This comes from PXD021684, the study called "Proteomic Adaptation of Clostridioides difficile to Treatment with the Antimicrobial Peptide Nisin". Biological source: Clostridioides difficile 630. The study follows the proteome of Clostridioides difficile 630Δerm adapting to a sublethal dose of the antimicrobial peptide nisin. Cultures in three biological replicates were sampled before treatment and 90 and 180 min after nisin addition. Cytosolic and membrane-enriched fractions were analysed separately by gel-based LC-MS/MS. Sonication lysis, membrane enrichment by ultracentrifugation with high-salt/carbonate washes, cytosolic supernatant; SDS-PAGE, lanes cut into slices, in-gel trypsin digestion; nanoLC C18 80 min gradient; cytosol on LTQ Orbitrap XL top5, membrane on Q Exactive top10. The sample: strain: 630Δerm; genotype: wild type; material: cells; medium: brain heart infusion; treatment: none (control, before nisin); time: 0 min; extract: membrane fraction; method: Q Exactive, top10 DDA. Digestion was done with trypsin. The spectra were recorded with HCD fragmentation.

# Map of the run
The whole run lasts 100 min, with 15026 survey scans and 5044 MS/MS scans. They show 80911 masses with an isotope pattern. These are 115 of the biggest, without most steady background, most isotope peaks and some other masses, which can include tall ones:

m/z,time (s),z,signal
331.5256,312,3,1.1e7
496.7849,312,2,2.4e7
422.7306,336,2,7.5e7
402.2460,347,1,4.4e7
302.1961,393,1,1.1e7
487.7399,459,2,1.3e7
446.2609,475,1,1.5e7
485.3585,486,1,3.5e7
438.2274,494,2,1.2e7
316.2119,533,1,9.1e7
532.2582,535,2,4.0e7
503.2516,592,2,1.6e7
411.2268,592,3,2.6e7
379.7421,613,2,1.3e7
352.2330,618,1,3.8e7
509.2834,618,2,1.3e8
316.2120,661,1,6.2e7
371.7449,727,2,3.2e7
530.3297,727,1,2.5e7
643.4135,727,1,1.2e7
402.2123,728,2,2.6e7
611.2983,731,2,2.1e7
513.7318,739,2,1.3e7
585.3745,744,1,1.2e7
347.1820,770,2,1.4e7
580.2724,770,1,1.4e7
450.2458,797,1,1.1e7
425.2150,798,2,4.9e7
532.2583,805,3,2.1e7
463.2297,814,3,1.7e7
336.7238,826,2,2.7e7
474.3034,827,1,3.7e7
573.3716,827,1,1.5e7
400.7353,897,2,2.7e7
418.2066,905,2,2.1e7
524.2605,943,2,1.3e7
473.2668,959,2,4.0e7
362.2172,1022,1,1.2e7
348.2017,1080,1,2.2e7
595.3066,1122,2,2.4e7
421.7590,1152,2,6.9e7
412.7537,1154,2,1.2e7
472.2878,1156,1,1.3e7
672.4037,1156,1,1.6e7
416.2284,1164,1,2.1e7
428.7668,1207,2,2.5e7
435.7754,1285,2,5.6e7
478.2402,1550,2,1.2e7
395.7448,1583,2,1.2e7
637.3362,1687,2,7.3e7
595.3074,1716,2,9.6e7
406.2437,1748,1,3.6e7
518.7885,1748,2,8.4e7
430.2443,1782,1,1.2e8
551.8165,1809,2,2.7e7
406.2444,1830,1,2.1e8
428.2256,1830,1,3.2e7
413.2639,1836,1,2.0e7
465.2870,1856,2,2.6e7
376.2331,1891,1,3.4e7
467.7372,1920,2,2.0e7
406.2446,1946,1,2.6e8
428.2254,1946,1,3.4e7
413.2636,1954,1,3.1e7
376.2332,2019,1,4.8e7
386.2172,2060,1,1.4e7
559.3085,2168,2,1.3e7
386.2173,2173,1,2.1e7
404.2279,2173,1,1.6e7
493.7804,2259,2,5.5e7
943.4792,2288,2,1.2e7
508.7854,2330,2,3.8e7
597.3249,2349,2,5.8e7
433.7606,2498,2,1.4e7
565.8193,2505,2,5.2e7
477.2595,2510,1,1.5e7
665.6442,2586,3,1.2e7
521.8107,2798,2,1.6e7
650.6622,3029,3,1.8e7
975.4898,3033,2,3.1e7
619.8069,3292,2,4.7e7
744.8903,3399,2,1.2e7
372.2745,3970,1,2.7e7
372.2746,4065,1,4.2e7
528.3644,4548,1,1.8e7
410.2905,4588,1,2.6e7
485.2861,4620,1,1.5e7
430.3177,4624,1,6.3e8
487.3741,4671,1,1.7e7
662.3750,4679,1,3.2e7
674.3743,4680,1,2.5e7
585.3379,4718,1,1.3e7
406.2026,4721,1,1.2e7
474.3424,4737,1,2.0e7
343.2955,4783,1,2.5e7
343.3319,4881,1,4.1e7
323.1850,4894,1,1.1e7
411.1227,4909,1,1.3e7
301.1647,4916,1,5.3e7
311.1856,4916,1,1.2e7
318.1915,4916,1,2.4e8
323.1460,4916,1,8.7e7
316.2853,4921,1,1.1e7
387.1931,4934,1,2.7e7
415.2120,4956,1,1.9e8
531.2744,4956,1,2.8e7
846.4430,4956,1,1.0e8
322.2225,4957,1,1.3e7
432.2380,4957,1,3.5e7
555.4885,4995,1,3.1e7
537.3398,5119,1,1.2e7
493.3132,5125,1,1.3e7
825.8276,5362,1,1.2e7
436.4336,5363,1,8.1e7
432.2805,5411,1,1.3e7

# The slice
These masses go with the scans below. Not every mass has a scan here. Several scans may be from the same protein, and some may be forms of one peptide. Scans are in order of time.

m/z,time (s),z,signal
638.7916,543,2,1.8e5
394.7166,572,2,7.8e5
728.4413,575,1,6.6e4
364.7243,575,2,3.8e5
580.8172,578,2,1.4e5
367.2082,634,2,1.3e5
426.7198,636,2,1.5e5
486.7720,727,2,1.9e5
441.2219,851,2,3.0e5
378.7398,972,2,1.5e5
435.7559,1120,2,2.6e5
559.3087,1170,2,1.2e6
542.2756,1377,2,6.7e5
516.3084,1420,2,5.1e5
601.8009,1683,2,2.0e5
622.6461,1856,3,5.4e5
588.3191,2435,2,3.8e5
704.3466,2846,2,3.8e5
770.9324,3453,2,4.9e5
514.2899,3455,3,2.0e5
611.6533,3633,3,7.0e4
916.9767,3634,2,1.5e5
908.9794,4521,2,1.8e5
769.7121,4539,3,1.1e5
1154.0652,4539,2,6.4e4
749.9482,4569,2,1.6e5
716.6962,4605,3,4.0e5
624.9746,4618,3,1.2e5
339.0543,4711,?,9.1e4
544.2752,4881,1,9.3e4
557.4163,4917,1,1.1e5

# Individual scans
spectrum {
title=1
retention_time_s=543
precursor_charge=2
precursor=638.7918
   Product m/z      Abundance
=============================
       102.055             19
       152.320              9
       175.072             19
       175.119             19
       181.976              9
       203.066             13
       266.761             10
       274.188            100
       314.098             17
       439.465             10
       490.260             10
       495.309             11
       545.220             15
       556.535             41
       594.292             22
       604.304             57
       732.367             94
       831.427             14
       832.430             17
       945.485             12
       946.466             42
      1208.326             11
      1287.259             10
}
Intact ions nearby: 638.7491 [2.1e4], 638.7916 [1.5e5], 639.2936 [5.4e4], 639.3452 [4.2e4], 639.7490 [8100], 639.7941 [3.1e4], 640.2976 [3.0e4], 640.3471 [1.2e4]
Peak labels: 175.119 [y1]; 274.188 [y2]; 490.260 [y4]; 604.304 [y5]; 732.367 [y6]; 831.427 [y7]; 203.066 [b2]; 545.220 [b5]; 314.098 [b3-H2O]; 175.072 [a2]; 102.055 [immonium E]
Proposed sequence: DSENVQNTDVR
Probability: 0.99
Protein: Cation efflux protein (CD630_28320, Q183R8)

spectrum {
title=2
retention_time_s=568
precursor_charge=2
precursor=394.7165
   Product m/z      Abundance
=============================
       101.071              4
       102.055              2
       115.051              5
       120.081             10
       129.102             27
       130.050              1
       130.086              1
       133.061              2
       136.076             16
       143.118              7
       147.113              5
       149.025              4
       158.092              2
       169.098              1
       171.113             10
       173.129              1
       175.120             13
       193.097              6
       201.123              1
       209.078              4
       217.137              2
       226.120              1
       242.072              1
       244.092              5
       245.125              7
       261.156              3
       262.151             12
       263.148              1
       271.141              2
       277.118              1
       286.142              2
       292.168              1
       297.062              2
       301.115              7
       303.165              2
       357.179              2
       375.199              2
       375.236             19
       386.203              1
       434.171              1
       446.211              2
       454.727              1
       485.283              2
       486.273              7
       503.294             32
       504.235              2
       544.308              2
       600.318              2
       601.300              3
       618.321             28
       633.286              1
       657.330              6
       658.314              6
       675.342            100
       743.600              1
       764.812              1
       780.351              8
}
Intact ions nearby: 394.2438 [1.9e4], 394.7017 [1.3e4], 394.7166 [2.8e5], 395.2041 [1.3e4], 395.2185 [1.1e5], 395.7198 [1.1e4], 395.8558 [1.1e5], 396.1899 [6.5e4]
Peak labels: 175.120 [y1]; 262.151 [y2]; 375.236 [y3]; 503.294 [y4]; 618.321 [y5]; 675.342 [y6]; 171.113 [b2]; 286.142 [b3]; 158.092 [y1-NH3]; 245.125 [y2-NH3]; 485.283 [y4-H2O]; 486.273 [y4-NH3]; 601.300 [y5-NH3]; 657.330 [y6-H2O]; 658.314 [y6-NH3]; 143.118 [a2]; 386.203 [prec-NH3++]; 173.129 [internal IS-CO]; 201.123 [internal IS]; 244.092 [internal DQ]; 301.115 [internal GDQ]; 357.179 [internal DQI]; 101.071 [immonium Q]
Proposed sequence: LGDQISR
Probability: 0.99
Protein: Membrane protein (CD630_23370, Q185L0)

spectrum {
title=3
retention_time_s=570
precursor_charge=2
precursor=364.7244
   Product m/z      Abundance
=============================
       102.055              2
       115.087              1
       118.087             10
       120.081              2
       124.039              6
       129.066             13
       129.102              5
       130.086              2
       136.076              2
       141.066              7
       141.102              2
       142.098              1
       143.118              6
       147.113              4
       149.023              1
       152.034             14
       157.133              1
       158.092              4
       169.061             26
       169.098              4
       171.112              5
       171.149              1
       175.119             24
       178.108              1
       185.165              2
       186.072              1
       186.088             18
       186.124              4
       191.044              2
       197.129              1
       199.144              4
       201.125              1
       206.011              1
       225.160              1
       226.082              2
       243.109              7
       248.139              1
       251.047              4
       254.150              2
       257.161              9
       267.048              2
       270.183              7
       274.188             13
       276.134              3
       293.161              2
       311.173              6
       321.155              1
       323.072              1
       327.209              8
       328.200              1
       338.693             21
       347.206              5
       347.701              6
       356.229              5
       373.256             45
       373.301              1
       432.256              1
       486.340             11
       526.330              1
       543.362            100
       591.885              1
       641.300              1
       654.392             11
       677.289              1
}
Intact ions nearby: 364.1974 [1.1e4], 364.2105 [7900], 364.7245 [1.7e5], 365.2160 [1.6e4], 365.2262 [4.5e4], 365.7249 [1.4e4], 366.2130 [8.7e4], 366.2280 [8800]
Peak labels: 175.119 [y1]; 274.188 [y2]; 373.256 [y3]; 486.340 [y4]; 543.362 [y5]; 186.088 [b2]; 243.109 [b3]; 257.161 [y2-NH3]; 356.229 [y3-NH3]; 526.330 [y5-NH3]; 654.392 [y6-NH3]; 169.061 [b2-NH3]; 226.082 [b3-NH3]; 158.092 [a2]; 143.118 [internal GI-CO]; 171.112 [internal GI]; 171.149 [internal VV-CO]; 199.144 [internal VV]; 270.183 [internal GIV]
Proposed sequence: GQGIVVR
Probability: 0.99
Protein: Cell shape-determining protein MreB (mreB2, Q18B05)

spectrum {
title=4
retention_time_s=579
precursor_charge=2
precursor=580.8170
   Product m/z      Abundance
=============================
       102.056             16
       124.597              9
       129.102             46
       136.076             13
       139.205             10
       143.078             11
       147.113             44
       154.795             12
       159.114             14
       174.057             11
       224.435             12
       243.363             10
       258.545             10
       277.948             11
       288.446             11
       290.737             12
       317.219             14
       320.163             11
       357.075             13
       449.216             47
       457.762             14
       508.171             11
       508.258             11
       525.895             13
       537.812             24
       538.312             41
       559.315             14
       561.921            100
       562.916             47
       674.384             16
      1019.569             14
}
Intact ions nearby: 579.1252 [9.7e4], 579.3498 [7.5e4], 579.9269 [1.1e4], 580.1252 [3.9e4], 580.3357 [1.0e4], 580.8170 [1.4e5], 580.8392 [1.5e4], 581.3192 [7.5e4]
Peak labels: -
Proposed sequence: no confident match

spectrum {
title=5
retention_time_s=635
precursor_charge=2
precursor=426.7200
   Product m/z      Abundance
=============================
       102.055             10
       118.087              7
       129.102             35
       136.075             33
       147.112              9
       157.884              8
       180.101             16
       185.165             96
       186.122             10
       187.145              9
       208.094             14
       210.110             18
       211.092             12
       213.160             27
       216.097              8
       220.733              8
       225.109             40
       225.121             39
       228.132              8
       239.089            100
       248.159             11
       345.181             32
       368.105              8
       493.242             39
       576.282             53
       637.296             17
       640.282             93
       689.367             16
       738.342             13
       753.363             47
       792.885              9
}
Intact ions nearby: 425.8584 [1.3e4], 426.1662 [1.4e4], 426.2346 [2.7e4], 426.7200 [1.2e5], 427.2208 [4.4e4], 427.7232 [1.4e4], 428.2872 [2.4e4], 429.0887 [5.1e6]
Peak labels: 147.112 [y1]; 248.159 [y2]; 493.242 [y4]; 640.282 [y5]; 753.363 [y6]; 213.160 [b2]; 129.102 [y1-H2O]; 345.181 [y3-NH3]; 576.282 [y5-CH4SO]; 689.367 [y6-CH4SO]; 185.165 [a2]; 216.097 [internal NT]
Proposed sequence: VLM[Oxidation]MNTK
Probability: 0.95
Protein: Cell shape-determining protein MreB (mreB2, Q18B05)

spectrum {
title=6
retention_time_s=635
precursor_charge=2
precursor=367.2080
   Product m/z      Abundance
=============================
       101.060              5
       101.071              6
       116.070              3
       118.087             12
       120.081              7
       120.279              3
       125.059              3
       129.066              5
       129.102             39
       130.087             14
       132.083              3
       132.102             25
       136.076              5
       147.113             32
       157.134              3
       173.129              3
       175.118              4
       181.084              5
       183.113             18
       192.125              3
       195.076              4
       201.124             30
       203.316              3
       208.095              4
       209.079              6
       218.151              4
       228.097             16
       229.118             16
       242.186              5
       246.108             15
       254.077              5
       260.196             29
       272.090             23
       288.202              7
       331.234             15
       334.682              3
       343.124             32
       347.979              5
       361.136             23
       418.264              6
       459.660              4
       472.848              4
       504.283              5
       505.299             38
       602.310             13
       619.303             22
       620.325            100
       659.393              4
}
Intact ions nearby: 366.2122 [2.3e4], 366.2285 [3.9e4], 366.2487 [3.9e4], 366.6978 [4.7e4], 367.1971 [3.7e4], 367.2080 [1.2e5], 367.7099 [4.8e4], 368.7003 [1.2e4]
Peak labels: 147.113 [y1]; 260.196 [y2]; 331.234 [y3]; 418.264 [y4]; 505.299 [y5]; 620.325 [y6]; 229.118 [b2]; 129.102 [y1-H2O]; 130.087 [y1-NH3]; 242.186 [y2-H2O]; 602.310 [y6-H2O]; 201.124 [a2]; 228.097 [internal SSA-H2O]; 246.108 [internal SSA]; 361.136 [internal DSSA]
Proposed sequence: IDSSALK
Probability: 0.98
Protein: Cation efflux protein (CD630_28320, Q183R8)

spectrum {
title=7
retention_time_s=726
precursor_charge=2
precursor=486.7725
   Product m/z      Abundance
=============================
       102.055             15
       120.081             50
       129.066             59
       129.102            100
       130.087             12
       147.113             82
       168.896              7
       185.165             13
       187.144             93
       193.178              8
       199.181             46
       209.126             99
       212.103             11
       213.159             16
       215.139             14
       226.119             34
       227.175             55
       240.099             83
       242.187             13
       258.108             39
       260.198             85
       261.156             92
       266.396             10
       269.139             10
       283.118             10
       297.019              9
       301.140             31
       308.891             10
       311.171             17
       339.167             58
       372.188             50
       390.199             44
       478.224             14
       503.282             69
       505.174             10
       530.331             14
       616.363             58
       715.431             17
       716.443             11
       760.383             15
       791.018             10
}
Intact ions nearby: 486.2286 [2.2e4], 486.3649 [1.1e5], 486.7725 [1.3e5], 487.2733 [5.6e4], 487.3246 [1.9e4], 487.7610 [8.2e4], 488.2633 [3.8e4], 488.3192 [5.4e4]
Peak labels: 147.113 [y1]; 261.156 [y2]; 390.199 [y3]; 503.282 [y4]; 616.363 [y5]; 715.431 [y6]; 258.108 [b2]; 129.102 [y1-H2O]; 130.087 [y1-NH3]; 372.188 [y3-H2O]; 240.099 [b2-H2O]; 339.167 [b3-H2O]; 102.055 [a1]; 185.165 [internal VI-CO]; 199.181 [internal II-CO]; 213.159 [internal VI]; 227.175 [internal II]
Proposed sequence: EQVIIENK
Probability: 0.99
Protein: Aldehyde-alcohol dehydrogenase (adhE_1, A0AB74Q8D4)

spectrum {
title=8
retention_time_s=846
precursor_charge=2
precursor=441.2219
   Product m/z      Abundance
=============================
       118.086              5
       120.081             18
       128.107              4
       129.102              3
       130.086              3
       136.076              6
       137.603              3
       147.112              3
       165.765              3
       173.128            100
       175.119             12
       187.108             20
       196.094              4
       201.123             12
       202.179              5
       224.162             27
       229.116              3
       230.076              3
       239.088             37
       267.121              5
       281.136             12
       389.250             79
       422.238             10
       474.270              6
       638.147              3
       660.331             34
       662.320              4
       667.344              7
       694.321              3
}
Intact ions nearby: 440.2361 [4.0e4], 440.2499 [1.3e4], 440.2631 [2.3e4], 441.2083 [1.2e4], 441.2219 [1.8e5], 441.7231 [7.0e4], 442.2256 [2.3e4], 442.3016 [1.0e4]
Peak labels: -
Proposed sequence: none found

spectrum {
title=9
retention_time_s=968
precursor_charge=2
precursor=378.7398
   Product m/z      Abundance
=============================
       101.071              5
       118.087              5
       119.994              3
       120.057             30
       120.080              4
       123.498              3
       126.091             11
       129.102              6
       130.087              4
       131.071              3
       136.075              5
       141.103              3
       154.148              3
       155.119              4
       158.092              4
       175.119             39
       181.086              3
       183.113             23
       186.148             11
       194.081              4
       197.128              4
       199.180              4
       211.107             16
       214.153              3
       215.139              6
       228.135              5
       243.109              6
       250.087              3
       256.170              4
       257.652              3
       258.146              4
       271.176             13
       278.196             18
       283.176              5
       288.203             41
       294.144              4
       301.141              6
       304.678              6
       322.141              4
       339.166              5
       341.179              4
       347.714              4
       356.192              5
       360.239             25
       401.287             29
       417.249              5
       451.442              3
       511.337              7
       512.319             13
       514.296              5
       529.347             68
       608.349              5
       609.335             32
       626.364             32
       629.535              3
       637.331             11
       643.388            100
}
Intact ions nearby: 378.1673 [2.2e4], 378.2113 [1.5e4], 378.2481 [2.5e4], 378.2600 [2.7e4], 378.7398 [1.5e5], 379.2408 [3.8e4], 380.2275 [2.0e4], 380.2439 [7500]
Peak labels: 175.119 [y1]; 288.203 [y2]; 529.347 [y5]; 643.388 [y6]; 228.135 [b2]; 158.092 [y1-NH3]; 271.176 [y2-NH3]; 512.319 [y5-NH3]; 626.364 [y6-NH3]; 211.107 [b2-NH3]; 356.192 [internal NGIA]
Proposed sequence: LNGIAIR
Probability: 0.70
Alternatives: LNGAIIR - 0.15; anything else - 0.15
The order of two neighbouring residues is in doubt.
Protein: VTC domain-containing protein (BN1095_630071, A0A069A8Z7), if the peptide is right

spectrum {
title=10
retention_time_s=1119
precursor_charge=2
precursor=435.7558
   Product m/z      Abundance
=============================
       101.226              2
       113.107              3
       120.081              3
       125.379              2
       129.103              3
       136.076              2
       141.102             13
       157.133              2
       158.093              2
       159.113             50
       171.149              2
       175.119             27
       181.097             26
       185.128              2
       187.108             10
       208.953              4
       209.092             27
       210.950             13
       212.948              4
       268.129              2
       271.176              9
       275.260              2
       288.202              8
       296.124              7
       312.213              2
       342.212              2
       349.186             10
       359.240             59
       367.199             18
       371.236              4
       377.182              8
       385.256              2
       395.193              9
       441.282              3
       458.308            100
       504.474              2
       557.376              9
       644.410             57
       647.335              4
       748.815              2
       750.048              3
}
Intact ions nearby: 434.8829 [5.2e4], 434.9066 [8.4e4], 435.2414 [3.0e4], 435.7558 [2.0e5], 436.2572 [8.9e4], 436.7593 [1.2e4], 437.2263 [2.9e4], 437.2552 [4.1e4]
Peak labels: 175.119 [y1]; 288.202 [y2]; 359.240 [y3]; 458.308 [y4]; 557.376 [y5]; 644.410 [y6]; 371.236 [y7++]; 158.093 [y1-NH3]; 271.176 [y2-NH3]; 342.212 [y3-NH3]; 441.282 [y4-NH3]; 209.092 [b2-H2O]; 296.124 [b3-H2O]; 395.193 [b4-H2O]; 157.133 [internal AI-CO]; 159.113 [internal SV-CO]; 185.128 [internal AI]; 187.108 [internal SV]
Proposed sequence: EPSVVAIR
Probability: 0.99
Protein: Cell shape-determining protein MreB (mreB2, Q18B05)

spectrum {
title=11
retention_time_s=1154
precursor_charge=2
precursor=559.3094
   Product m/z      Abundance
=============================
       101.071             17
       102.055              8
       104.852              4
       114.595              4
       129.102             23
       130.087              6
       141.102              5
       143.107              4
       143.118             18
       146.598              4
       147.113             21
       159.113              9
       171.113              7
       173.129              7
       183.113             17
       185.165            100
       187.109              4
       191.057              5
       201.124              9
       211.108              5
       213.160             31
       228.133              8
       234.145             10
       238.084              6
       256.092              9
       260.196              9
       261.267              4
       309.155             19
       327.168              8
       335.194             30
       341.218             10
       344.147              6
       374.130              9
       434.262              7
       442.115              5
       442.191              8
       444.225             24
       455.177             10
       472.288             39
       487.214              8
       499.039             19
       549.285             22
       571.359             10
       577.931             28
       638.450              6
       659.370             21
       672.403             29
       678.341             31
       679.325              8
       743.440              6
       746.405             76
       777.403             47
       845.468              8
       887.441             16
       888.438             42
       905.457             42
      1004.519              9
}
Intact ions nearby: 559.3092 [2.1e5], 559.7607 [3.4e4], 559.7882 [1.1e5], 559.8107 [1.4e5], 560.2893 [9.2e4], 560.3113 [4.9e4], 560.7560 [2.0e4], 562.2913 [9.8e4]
Peak labels: 147.113 [y1]; 234.145 [y2]; 335.194 [y3]; 434.262 [y4]; 549.285 [y5]; 678.341 [y6]; 777.403 [y7]; 905.457 [y8]; 1004.519 [y9]; 213.160 [b2]; 341.218 [b3]; 129.102 [y1-H2O]; 130.087 [y1-NH3]; 887.441 [y8-H2O]; 888.438 [y8-NH3]; 444.225 [y8-H2O++]; 185.165 [a2]; 173.129 [internal VT-CO]; 183.113 [internal VT-H2O]; 201.124 [internal VT]; 228.133 [internal VQ]; 344.147 [internal VED]; 101.071 [immonium Q]; 102.055 [immonium E]
Proposed sequence: IVQVEDVTSK
Probability: 0.99
Protein: Membrane protein (CD630_23370, Q185L0)

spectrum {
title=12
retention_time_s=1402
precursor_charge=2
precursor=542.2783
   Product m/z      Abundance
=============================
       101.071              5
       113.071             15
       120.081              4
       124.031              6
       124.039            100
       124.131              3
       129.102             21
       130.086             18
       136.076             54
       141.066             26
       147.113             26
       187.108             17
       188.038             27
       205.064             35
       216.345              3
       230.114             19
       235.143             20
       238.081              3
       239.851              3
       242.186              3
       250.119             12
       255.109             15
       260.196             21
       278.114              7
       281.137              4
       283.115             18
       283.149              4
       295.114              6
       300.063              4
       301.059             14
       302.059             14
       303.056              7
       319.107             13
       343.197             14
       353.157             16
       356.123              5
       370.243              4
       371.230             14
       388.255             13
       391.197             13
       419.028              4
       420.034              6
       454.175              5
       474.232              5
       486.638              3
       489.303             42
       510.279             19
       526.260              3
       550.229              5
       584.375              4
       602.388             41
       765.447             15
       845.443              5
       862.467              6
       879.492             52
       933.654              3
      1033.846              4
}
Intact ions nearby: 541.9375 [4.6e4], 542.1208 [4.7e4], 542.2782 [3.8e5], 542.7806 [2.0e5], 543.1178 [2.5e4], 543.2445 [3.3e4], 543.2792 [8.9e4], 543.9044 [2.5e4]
Peak labels: 147.113 [y1]; 260.196 [y2]; 388.255 [y3]; 489.303 [y4]; 602.388 [y5]; 765.447 [y6]; 879.492 [y7]; 205.064 [b2]; 319.107 [b3]; 129.102 [y1-H2O]; 130.086 [y1-NH3]; 242.186 [y2-H2O]; 370.243 [y3-H2O]; 371.230 [y3-NH3]; 584.375 [y5-H2O]; 862.467 [y7-NH3]; 141.066 [b2-CH4SO]; 255.109 [b3-CH4SO]; 510.279 [prec-CH4SO++]; 230.114 [internal TQ]; 250.119 [internal NY-CO]; 278.114 [internal NY]; 343.197 [internal LTQ]; 391.197 [internal NYL]; 101.071 [immonium Q]; 136.076 [immonium Y]
Proposed sequence: GM[Oxidation]NYLTQIK
Probability: 0.99
Protein: Membrane protein (CD630_23370, Q185L0)

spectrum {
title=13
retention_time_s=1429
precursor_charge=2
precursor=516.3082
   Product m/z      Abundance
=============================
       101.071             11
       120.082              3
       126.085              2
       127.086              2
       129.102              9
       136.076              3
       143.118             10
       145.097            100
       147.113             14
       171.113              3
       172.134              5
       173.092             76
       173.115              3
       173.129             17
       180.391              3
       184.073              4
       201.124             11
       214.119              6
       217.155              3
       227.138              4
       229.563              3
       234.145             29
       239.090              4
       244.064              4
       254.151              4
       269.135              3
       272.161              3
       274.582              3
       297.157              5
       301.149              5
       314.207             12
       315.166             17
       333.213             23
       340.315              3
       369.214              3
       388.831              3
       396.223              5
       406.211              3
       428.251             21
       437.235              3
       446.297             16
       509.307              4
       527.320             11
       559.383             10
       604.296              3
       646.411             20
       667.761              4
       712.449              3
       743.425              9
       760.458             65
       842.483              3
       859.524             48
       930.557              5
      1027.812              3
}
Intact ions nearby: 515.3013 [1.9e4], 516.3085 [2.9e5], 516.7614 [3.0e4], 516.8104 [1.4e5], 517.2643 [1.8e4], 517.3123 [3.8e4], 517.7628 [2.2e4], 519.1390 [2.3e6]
Peak labels: 147.113 [y1]; 234.145 [y2]; 333.213 [y3]; 446.297 [y4]; 559.383 [y5]; 646.411 [y6]; 760.458 [y7]; 859.524 [y8]; 930.557 [y9]; 173.092 [b2]; 272.161 [b3]; 129.102 [y1-H2O]; 743.425 [y7-NH3]; 254.151 [b3-H2O]; 145.097 [a2]; 143.118 [internal AV-CO]; 171.113 [internal AV]; 173.129 [internal SI-CO]; 201.124 [internal SI]; 214.119 [internal VN]; 297.157 [internal NSI-H2O]; 301.149 [internal VNS]; 314.207 [internal SIL]; 315.166 [internal NSI]; 428.251 [internal NSIL]
Proposed sequence: TAVNSILVSK
Probability: 0.99
Protein: Aldehyde-alcohol dehydrogenase (adhE1, Q184F6)

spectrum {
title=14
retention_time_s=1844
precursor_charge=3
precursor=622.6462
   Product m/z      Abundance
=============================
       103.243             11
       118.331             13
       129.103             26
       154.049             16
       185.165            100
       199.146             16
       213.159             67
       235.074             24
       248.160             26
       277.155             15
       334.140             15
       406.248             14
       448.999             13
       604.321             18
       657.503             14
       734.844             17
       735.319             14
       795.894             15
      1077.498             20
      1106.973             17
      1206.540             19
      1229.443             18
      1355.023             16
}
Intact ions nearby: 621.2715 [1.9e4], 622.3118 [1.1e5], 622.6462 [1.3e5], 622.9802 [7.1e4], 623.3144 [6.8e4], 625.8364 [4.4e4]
Peak labels: -
Proposed sequence: none found

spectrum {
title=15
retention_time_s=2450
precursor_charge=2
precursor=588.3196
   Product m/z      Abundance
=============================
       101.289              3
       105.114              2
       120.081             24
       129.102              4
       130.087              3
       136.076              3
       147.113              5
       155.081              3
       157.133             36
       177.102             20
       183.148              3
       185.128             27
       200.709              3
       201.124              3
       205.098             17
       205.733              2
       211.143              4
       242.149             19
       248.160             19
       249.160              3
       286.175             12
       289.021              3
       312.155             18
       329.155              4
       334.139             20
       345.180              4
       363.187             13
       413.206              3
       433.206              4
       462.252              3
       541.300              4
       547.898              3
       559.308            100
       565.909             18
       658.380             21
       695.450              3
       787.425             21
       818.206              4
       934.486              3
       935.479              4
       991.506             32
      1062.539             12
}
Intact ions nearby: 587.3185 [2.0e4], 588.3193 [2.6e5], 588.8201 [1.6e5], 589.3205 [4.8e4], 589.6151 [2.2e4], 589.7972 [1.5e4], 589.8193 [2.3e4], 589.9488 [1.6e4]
Peak labels: 147.113 [y1]; 248.160 [y2]; 363.187 [y3]; 462.252 [y4]; 559.308 [y5]; 658.380 [y6]; 787.425 [y7]; 934.486 [y8]; 991.506 [y9]; 1062.539 [y10]; 185.128 [b2]; 242.149 [b3]; 129.102 [y1-H2O]; 130.087 [y1-NH3]; 345.180 [y3-H2O]; 541.300 [y5-H2O]; 157.133 [a2]; 177.102 [internal GF-CO]; 205.098 [internal GF]; 312.155 [internal PVD]; 334.139 [internal GFE]; 433.206 [internal GFEV]; 120.081 [immonium F]
Proposed sequence: LAGFEVPVDTK
Probability: 0.99
Protein: Aldehyde-alcohol dehydrogenase (adhE1, Q184F6)

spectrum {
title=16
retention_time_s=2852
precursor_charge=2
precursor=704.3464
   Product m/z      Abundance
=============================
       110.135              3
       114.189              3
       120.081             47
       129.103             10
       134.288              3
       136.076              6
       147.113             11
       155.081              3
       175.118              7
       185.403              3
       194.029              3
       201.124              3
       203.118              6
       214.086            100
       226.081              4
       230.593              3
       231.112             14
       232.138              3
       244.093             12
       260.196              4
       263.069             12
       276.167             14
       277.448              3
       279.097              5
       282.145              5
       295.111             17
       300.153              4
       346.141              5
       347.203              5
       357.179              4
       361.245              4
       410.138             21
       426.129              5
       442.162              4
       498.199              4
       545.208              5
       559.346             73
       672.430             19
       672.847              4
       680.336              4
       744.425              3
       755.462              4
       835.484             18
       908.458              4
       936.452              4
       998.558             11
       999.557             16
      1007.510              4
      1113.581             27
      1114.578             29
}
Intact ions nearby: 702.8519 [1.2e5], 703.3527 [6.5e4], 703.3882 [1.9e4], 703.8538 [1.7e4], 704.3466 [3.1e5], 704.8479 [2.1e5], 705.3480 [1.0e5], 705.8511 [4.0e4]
Peak labels: 147.113 [y1]; 260.196 [y2]; 361.245 [y3]; 559.346 [y5]; 672.430 [y6]; 835.484 [y7]; 998.558 [y8]; 1113.581 [y9]; 295.111 [b2]; 410.138 [b3]; 129.103 [y1-H2O]; 231.112 [b2-CH4SO]; 346.141 [b3-CH4SO]; 263.069 [internal M[Oxidation]D]; 279.097 [internal DY]; 282.145 [internal PTT-H2O]; 300.153 [internal PTT]; 426.129 [internal M[Oxidation]DY]; 442.162 [internal DYY]; 120.081 [immonium F]; 136.076 [immonium Y]; 1114.578 [y9 isotope]
Proposed sequence: FM[Oxidation]DYYLPTTLK
Probability: 0.99
Protein: Membrane protein (CD630_23370, Q185L0)

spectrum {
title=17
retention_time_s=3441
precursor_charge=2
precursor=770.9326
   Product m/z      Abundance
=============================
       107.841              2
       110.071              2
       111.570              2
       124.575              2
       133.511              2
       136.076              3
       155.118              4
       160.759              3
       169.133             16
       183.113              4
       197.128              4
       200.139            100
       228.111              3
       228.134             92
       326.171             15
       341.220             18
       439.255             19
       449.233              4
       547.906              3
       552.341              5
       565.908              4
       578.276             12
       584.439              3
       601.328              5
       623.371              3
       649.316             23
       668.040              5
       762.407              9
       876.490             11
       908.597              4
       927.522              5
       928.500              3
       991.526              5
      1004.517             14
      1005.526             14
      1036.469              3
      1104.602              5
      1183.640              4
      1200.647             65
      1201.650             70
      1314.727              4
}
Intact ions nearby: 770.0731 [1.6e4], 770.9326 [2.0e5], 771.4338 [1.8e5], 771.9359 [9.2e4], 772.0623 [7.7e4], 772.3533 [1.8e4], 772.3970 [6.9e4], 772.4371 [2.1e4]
Peak labels: 449.233 [y4]; 578.276 [y5]; 649.316 [y6]; 762.407 [y7]; 1004.517 [y9]; 1200.647 [y11]; 228.134 [b2]; 341.220 [b3]; 1183.640 [y11-NH3]; 200.139 [a2]; 169.133 [internal PV-CO]; 197.128 [internal PV]; 326.171 [internal PVE]; 439.255 [internal IPVE]; 552.341 [internal PVELI]; 623.371 [internal PVELIA]; 1005.526 [y9 isotope]; 1201.650 [y11 isotope]
Proposed sequence: NIIPVELIAENTSK
Probability: 0.99
Protein: Membrane protein (CD630_23370, Q185L0)

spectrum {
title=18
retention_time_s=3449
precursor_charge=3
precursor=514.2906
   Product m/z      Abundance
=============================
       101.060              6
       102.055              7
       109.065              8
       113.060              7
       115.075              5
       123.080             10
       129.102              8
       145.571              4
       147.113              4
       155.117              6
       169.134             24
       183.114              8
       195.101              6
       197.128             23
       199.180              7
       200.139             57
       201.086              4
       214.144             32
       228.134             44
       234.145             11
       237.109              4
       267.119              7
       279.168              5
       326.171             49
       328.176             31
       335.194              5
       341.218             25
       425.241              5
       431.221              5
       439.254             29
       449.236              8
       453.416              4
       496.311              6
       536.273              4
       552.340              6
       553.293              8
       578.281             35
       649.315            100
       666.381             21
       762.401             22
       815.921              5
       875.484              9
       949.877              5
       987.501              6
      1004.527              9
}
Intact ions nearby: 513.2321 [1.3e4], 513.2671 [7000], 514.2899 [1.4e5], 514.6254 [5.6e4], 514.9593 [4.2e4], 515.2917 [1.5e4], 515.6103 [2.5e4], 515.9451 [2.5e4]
Same neutral mass as scan 17, at another charge and at about the same time. The peaks in common include that scan's b2, b3, y4, y5, y6, y7 and y9.
Peak labels: 147.113 [y1]; 234.145 [y2]; 335.194 [y3]; 449.236 [y4]; 578.281 [y5]; 649.315 [y6]; 762.401 [y7]; 875.484 [y8]; 1004.527 [y9]; 228.134 [b2]; 341.218 [b3]; 666.381 [b6]; 129.102 [y1-H2O]; 109.065 [y2-NH3++]; 431.221 [y4-H2O]; 987.501 [y9-NH3]; 200.139 [a2]; 169.134 [internal PV-CO]; 197.128 [internal PV]; 201.086 [internal AE]; 326.171 [internal PVE]; 439.254 [internal IPVE]; 552.340 [internal PVELI]; 102.055 [immonium E]
Proposed sequence: NIIPVELIAENTSK
Probability: 0.99
Protein: Membrane protein (CD630_23370, Q185L0)

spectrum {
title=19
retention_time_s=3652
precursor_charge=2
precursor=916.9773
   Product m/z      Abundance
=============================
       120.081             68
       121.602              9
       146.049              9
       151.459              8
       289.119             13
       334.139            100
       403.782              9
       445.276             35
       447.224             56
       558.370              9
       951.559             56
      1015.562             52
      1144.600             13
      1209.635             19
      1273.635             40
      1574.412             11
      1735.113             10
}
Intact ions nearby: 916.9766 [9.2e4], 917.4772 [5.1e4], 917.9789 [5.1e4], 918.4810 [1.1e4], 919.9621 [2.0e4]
Peak labels: 445.276 [y5]; 1015.562 [y11]; 1144.600 [y12]; 1273.635 [y13]; 334.139 [b3]; 447.224 [b4]; 951.559 [y11-CH4SO]; 120.081 [immonium F]
Proposed sequence: DAFLIEEPM[Oxidation]AAAIGAGLK
Probability: 0.90
Protein: Cell shape-determining protein MreB (mreB2, Q18B05)

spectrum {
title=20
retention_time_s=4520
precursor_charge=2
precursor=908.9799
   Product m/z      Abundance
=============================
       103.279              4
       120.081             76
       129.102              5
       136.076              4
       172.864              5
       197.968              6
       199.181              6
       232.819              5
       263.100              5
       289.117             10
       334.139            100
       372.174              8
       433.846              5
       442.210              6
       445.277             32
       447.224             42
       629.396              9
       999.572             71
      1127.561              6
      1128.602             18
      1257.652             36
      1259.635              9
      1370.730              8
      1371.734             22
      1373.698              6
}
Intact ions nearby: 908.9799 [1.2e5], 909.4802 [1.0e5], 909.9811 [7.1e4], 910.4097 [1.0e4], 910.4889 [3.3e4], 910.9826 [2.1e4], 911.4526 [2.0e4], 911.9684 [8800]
Against scan 19, the neutral mass is about 15.99 Da lighter. The peaks in common include scan 19's b3, b4 and y5. Moved by the same mass: scan 19's y11 to 999.572, y12 to 1128.602, y13 to 1257.652.
Peak labels: 445.277 [y5]; 629.396 [y7]; 999.572 [y11]; 1128.602 [y12]; 1257.652 [y13]; 1370.730 [y14]; 334.139 [b3]; 447.224 [b4]; 129.102 [y1-H2O]; 372.174 [internal IEE]; 442.210 [internal PMAAA]; 120.081 [immonium F]
Proposed sequence: DAFLIEEPMAAAIGAGLK
Probability: 0.90
Protein: Cell shape-determining protein MreB (mreB2, Q18B05)

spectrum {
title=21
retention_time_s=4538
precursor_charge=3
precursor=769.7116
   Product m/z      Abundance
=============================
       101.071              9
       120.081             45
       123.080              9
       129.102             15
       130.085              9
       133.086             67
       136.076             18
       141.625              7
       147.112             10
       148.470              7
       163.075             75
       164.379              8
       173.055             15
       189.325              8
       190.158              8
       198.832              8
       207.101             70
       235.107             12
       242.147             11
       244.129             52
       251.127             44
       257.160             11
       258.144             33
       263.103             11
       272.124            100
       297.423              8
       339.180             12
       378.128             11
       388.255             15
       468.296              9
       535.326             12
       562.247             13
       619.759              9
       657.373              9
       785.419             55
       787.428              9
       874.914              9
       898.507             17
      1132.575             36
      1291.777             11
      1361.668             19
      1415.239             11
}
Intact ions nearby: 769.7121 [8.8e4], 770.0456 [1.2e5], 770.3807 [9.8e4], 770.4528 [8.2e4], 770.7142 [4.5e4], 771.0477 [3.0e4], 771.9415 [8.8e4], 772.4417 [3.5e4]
Peak labels: 147.112 [y1]; 388.255 [y3]; 535.326 [y4]; 785.419 [y6]; 898.507 [y7]; 1132.575 [y9]; 1361.668 [y11]; 173.055 [b2]; 272.124 [b3]; 129.102 [y1-H2O]; 130.085 [y1-NH3]; 257.160 [y2-H2O]; 258.144 [y2-NH3]; 244.129 [a3]; 235.107 [internal DF-CO]; 242.147 [internal IQ]; 263.103 [internal DF]; 378.128 [internal DFD]; 101.071 [immonium Q]; 120.081 [immonium F]; 136.076 [immonium Y]
Proposed sequence: DGVIADFDITQSM[Oxidation]ISYFIQK
Probability: 0.90
Protein: Cell shape-determining protein MreB (mreB2, Q18B05)

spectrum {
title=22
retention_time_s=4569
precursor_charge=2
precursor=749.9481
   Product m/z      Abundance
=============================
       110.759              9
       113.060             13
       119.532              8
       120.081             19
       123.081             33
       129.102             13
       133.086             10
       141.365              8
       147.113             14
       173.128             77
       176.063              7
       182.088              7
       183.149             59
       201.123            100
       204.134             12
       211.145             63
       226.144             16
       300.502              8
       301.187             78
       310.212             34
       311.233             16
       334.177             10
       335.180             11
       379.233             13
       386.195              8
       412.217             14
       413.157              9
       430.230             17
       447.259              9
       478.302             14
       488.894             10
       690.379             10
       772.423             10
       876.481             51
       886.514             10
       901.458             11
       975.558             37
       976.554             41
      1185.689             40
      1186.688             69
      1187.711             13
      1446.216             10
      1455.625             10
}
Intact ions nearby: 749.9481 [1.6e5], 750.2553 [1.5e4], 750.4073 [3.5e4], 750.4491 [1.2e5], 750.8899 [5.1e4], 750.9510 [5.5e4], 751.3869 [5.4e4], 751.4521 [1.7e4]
Peak labels: 147.113 [y1]; 204.134 [y2]; 301.187 [y3]; 430.230 [y4]; 690.379 [y6]; 876.481 [y8]; 975.558 [y9]; 1185.689 [y11]; 201.123 [b2]; 129.102 [y1-H2O]; 412.217 [y4-H2O]; 772.423 [y7-NH3]; 173.128 [a2]; 183.149 [internal LP-CO]; 211.145 [internal LP]; 310.212 [internal PLV]; 334.177 [internal SVF]; 447.259 [internal SVFI]; 120.081 [immonium F]; 976.554 [y9 isotope]
Proposed sequence: SLLPLVSVFIEPGK
Probability: 0.99
Protein: PTS system mannitol-specific EIICB component (mtlA, Q185K8)

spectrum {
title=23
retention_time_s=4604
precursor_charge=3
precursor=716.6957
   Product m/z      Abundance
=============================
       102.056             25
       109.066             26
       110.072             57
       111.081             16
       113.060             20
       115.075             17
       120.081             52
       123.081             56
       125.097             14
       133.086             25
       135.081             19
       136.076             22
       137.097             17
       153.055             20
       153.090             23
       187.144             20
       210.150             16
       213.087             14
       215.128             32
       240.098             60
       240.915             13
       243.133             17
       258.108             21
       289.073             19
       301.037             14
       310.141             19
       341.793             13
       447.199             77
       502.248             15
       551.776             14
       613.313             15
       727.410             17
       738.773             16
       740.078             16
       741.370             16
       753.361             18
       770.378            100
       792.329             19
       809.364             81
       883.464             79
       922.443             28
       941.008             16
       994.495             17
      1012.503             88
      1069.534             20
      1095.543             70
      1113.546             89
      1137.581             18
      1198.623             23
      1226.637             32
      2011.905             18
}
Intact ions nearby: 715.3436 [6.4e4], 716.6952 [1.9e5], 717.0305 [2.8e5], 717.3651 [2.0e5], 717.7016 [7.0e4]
Peak labels: -
Proposed sequence: no confident match

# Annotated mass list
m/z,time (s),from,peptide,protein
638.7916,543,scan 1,DSENVQNTDVR,Cation efflux protein (Q183R8)
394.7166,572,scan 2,LGDQISR,Membrane protein (Q185L0)
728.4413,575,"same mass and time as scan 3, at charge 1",GQGIVVR,mreB2
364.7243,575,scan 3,GQGIVVR,mreB2
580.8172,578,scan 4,unassigned,-
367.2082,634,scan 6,IDSSALK,Cation efflux protein (Q183R8)
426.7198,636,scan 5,VLM[Oxidation]MNTK,mreB2
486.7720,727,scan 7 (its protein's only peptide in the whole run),EQVIIENK,Aldehyde-alcohol dehydrogenase (A0AB74Q8D4) (rests on one peptide)
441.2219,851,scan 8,unassigned,-
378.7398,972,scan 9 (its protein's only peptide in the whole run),LNGIAIR (uncertain),"VTC domain-containing protein (A0A069A8Z7), if the peptide is right (rests on one peptide)"
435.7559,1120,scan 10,EPSVVAIR,mreB2
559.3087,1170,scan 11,IVQVEDVTSK,Membrane protein (Q185L0)
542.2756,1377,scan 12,GM[Oxidation]NYLTQIK,Membrane protein (Q185L0)
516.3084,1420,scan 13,TAVNSILVSK,adhE1
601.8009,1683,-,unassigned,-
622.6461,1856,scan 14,unassigned,-
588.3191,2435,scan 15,LAGFEVPVDTK,adhE1
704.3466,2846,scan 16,FM[Oxidation]DYYLPTTLK,Membrane protein (Q185L0)
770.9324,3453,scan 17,NIIPVELIAENTSK,Membrane protein (Q185L0)
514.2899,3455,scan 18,NIIPVELIAENTSK,Membrane protein (Q185L0)
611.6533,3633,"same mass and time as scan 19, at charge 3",DAFLIEEPM[Oxidation]AAAIGAGLK,mreB2
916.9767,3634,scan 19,DAFLIEEPM[Oxidation]AAAIGAGLK,mreB2
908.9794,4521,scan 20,DAFLIEEPMAAAIGAGLK,mreB2
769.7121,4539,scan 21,DGVIADFDITQSM[Oxidation]ISYFIQK,mreB2
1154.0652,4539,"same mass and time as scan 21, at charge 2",DGVIADFDITQSM[Oxidation]ISYFIQK,mreB2
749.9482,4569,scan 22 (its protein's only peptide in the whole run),SLLPLVSVFIEPGK,mtlA (rests on one peptide)
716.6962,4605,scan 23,unassigned,-
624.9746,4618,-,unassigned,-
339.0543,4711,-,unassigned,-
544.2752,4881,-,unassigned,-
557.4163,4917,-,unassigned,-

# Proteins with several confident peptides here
- Scans 1 and 6: 2 peptides of Cation efflux protein (CD630_28320, Q183R8). These scans cover residues 13-23 and 160-166 of its 392 residues.
- Scans 2, 11, 12, 16, 17 and 18: 5 peptides of Membrane protein (CD630_23370, Q185L0). These scans cover residues 75-81, 93-106, 174-182, 197-206 and 224-234 of its 306 residues.
- Scans 3, 5, 10, 19, 20 and 21: 5 peptides of Cell shape-determining protein MreB (mreB2, Q18B05). These scans cover residues 37-51, 83-102, 141-158 and 346-352 of its 353 residues.
- Scans 13 and 15: 2 peptides of Aldehyde-alcohol dehydrogenase (adhE1, Q184F6). These scans cover residues 232-241 and 310-320 of its 867 residues.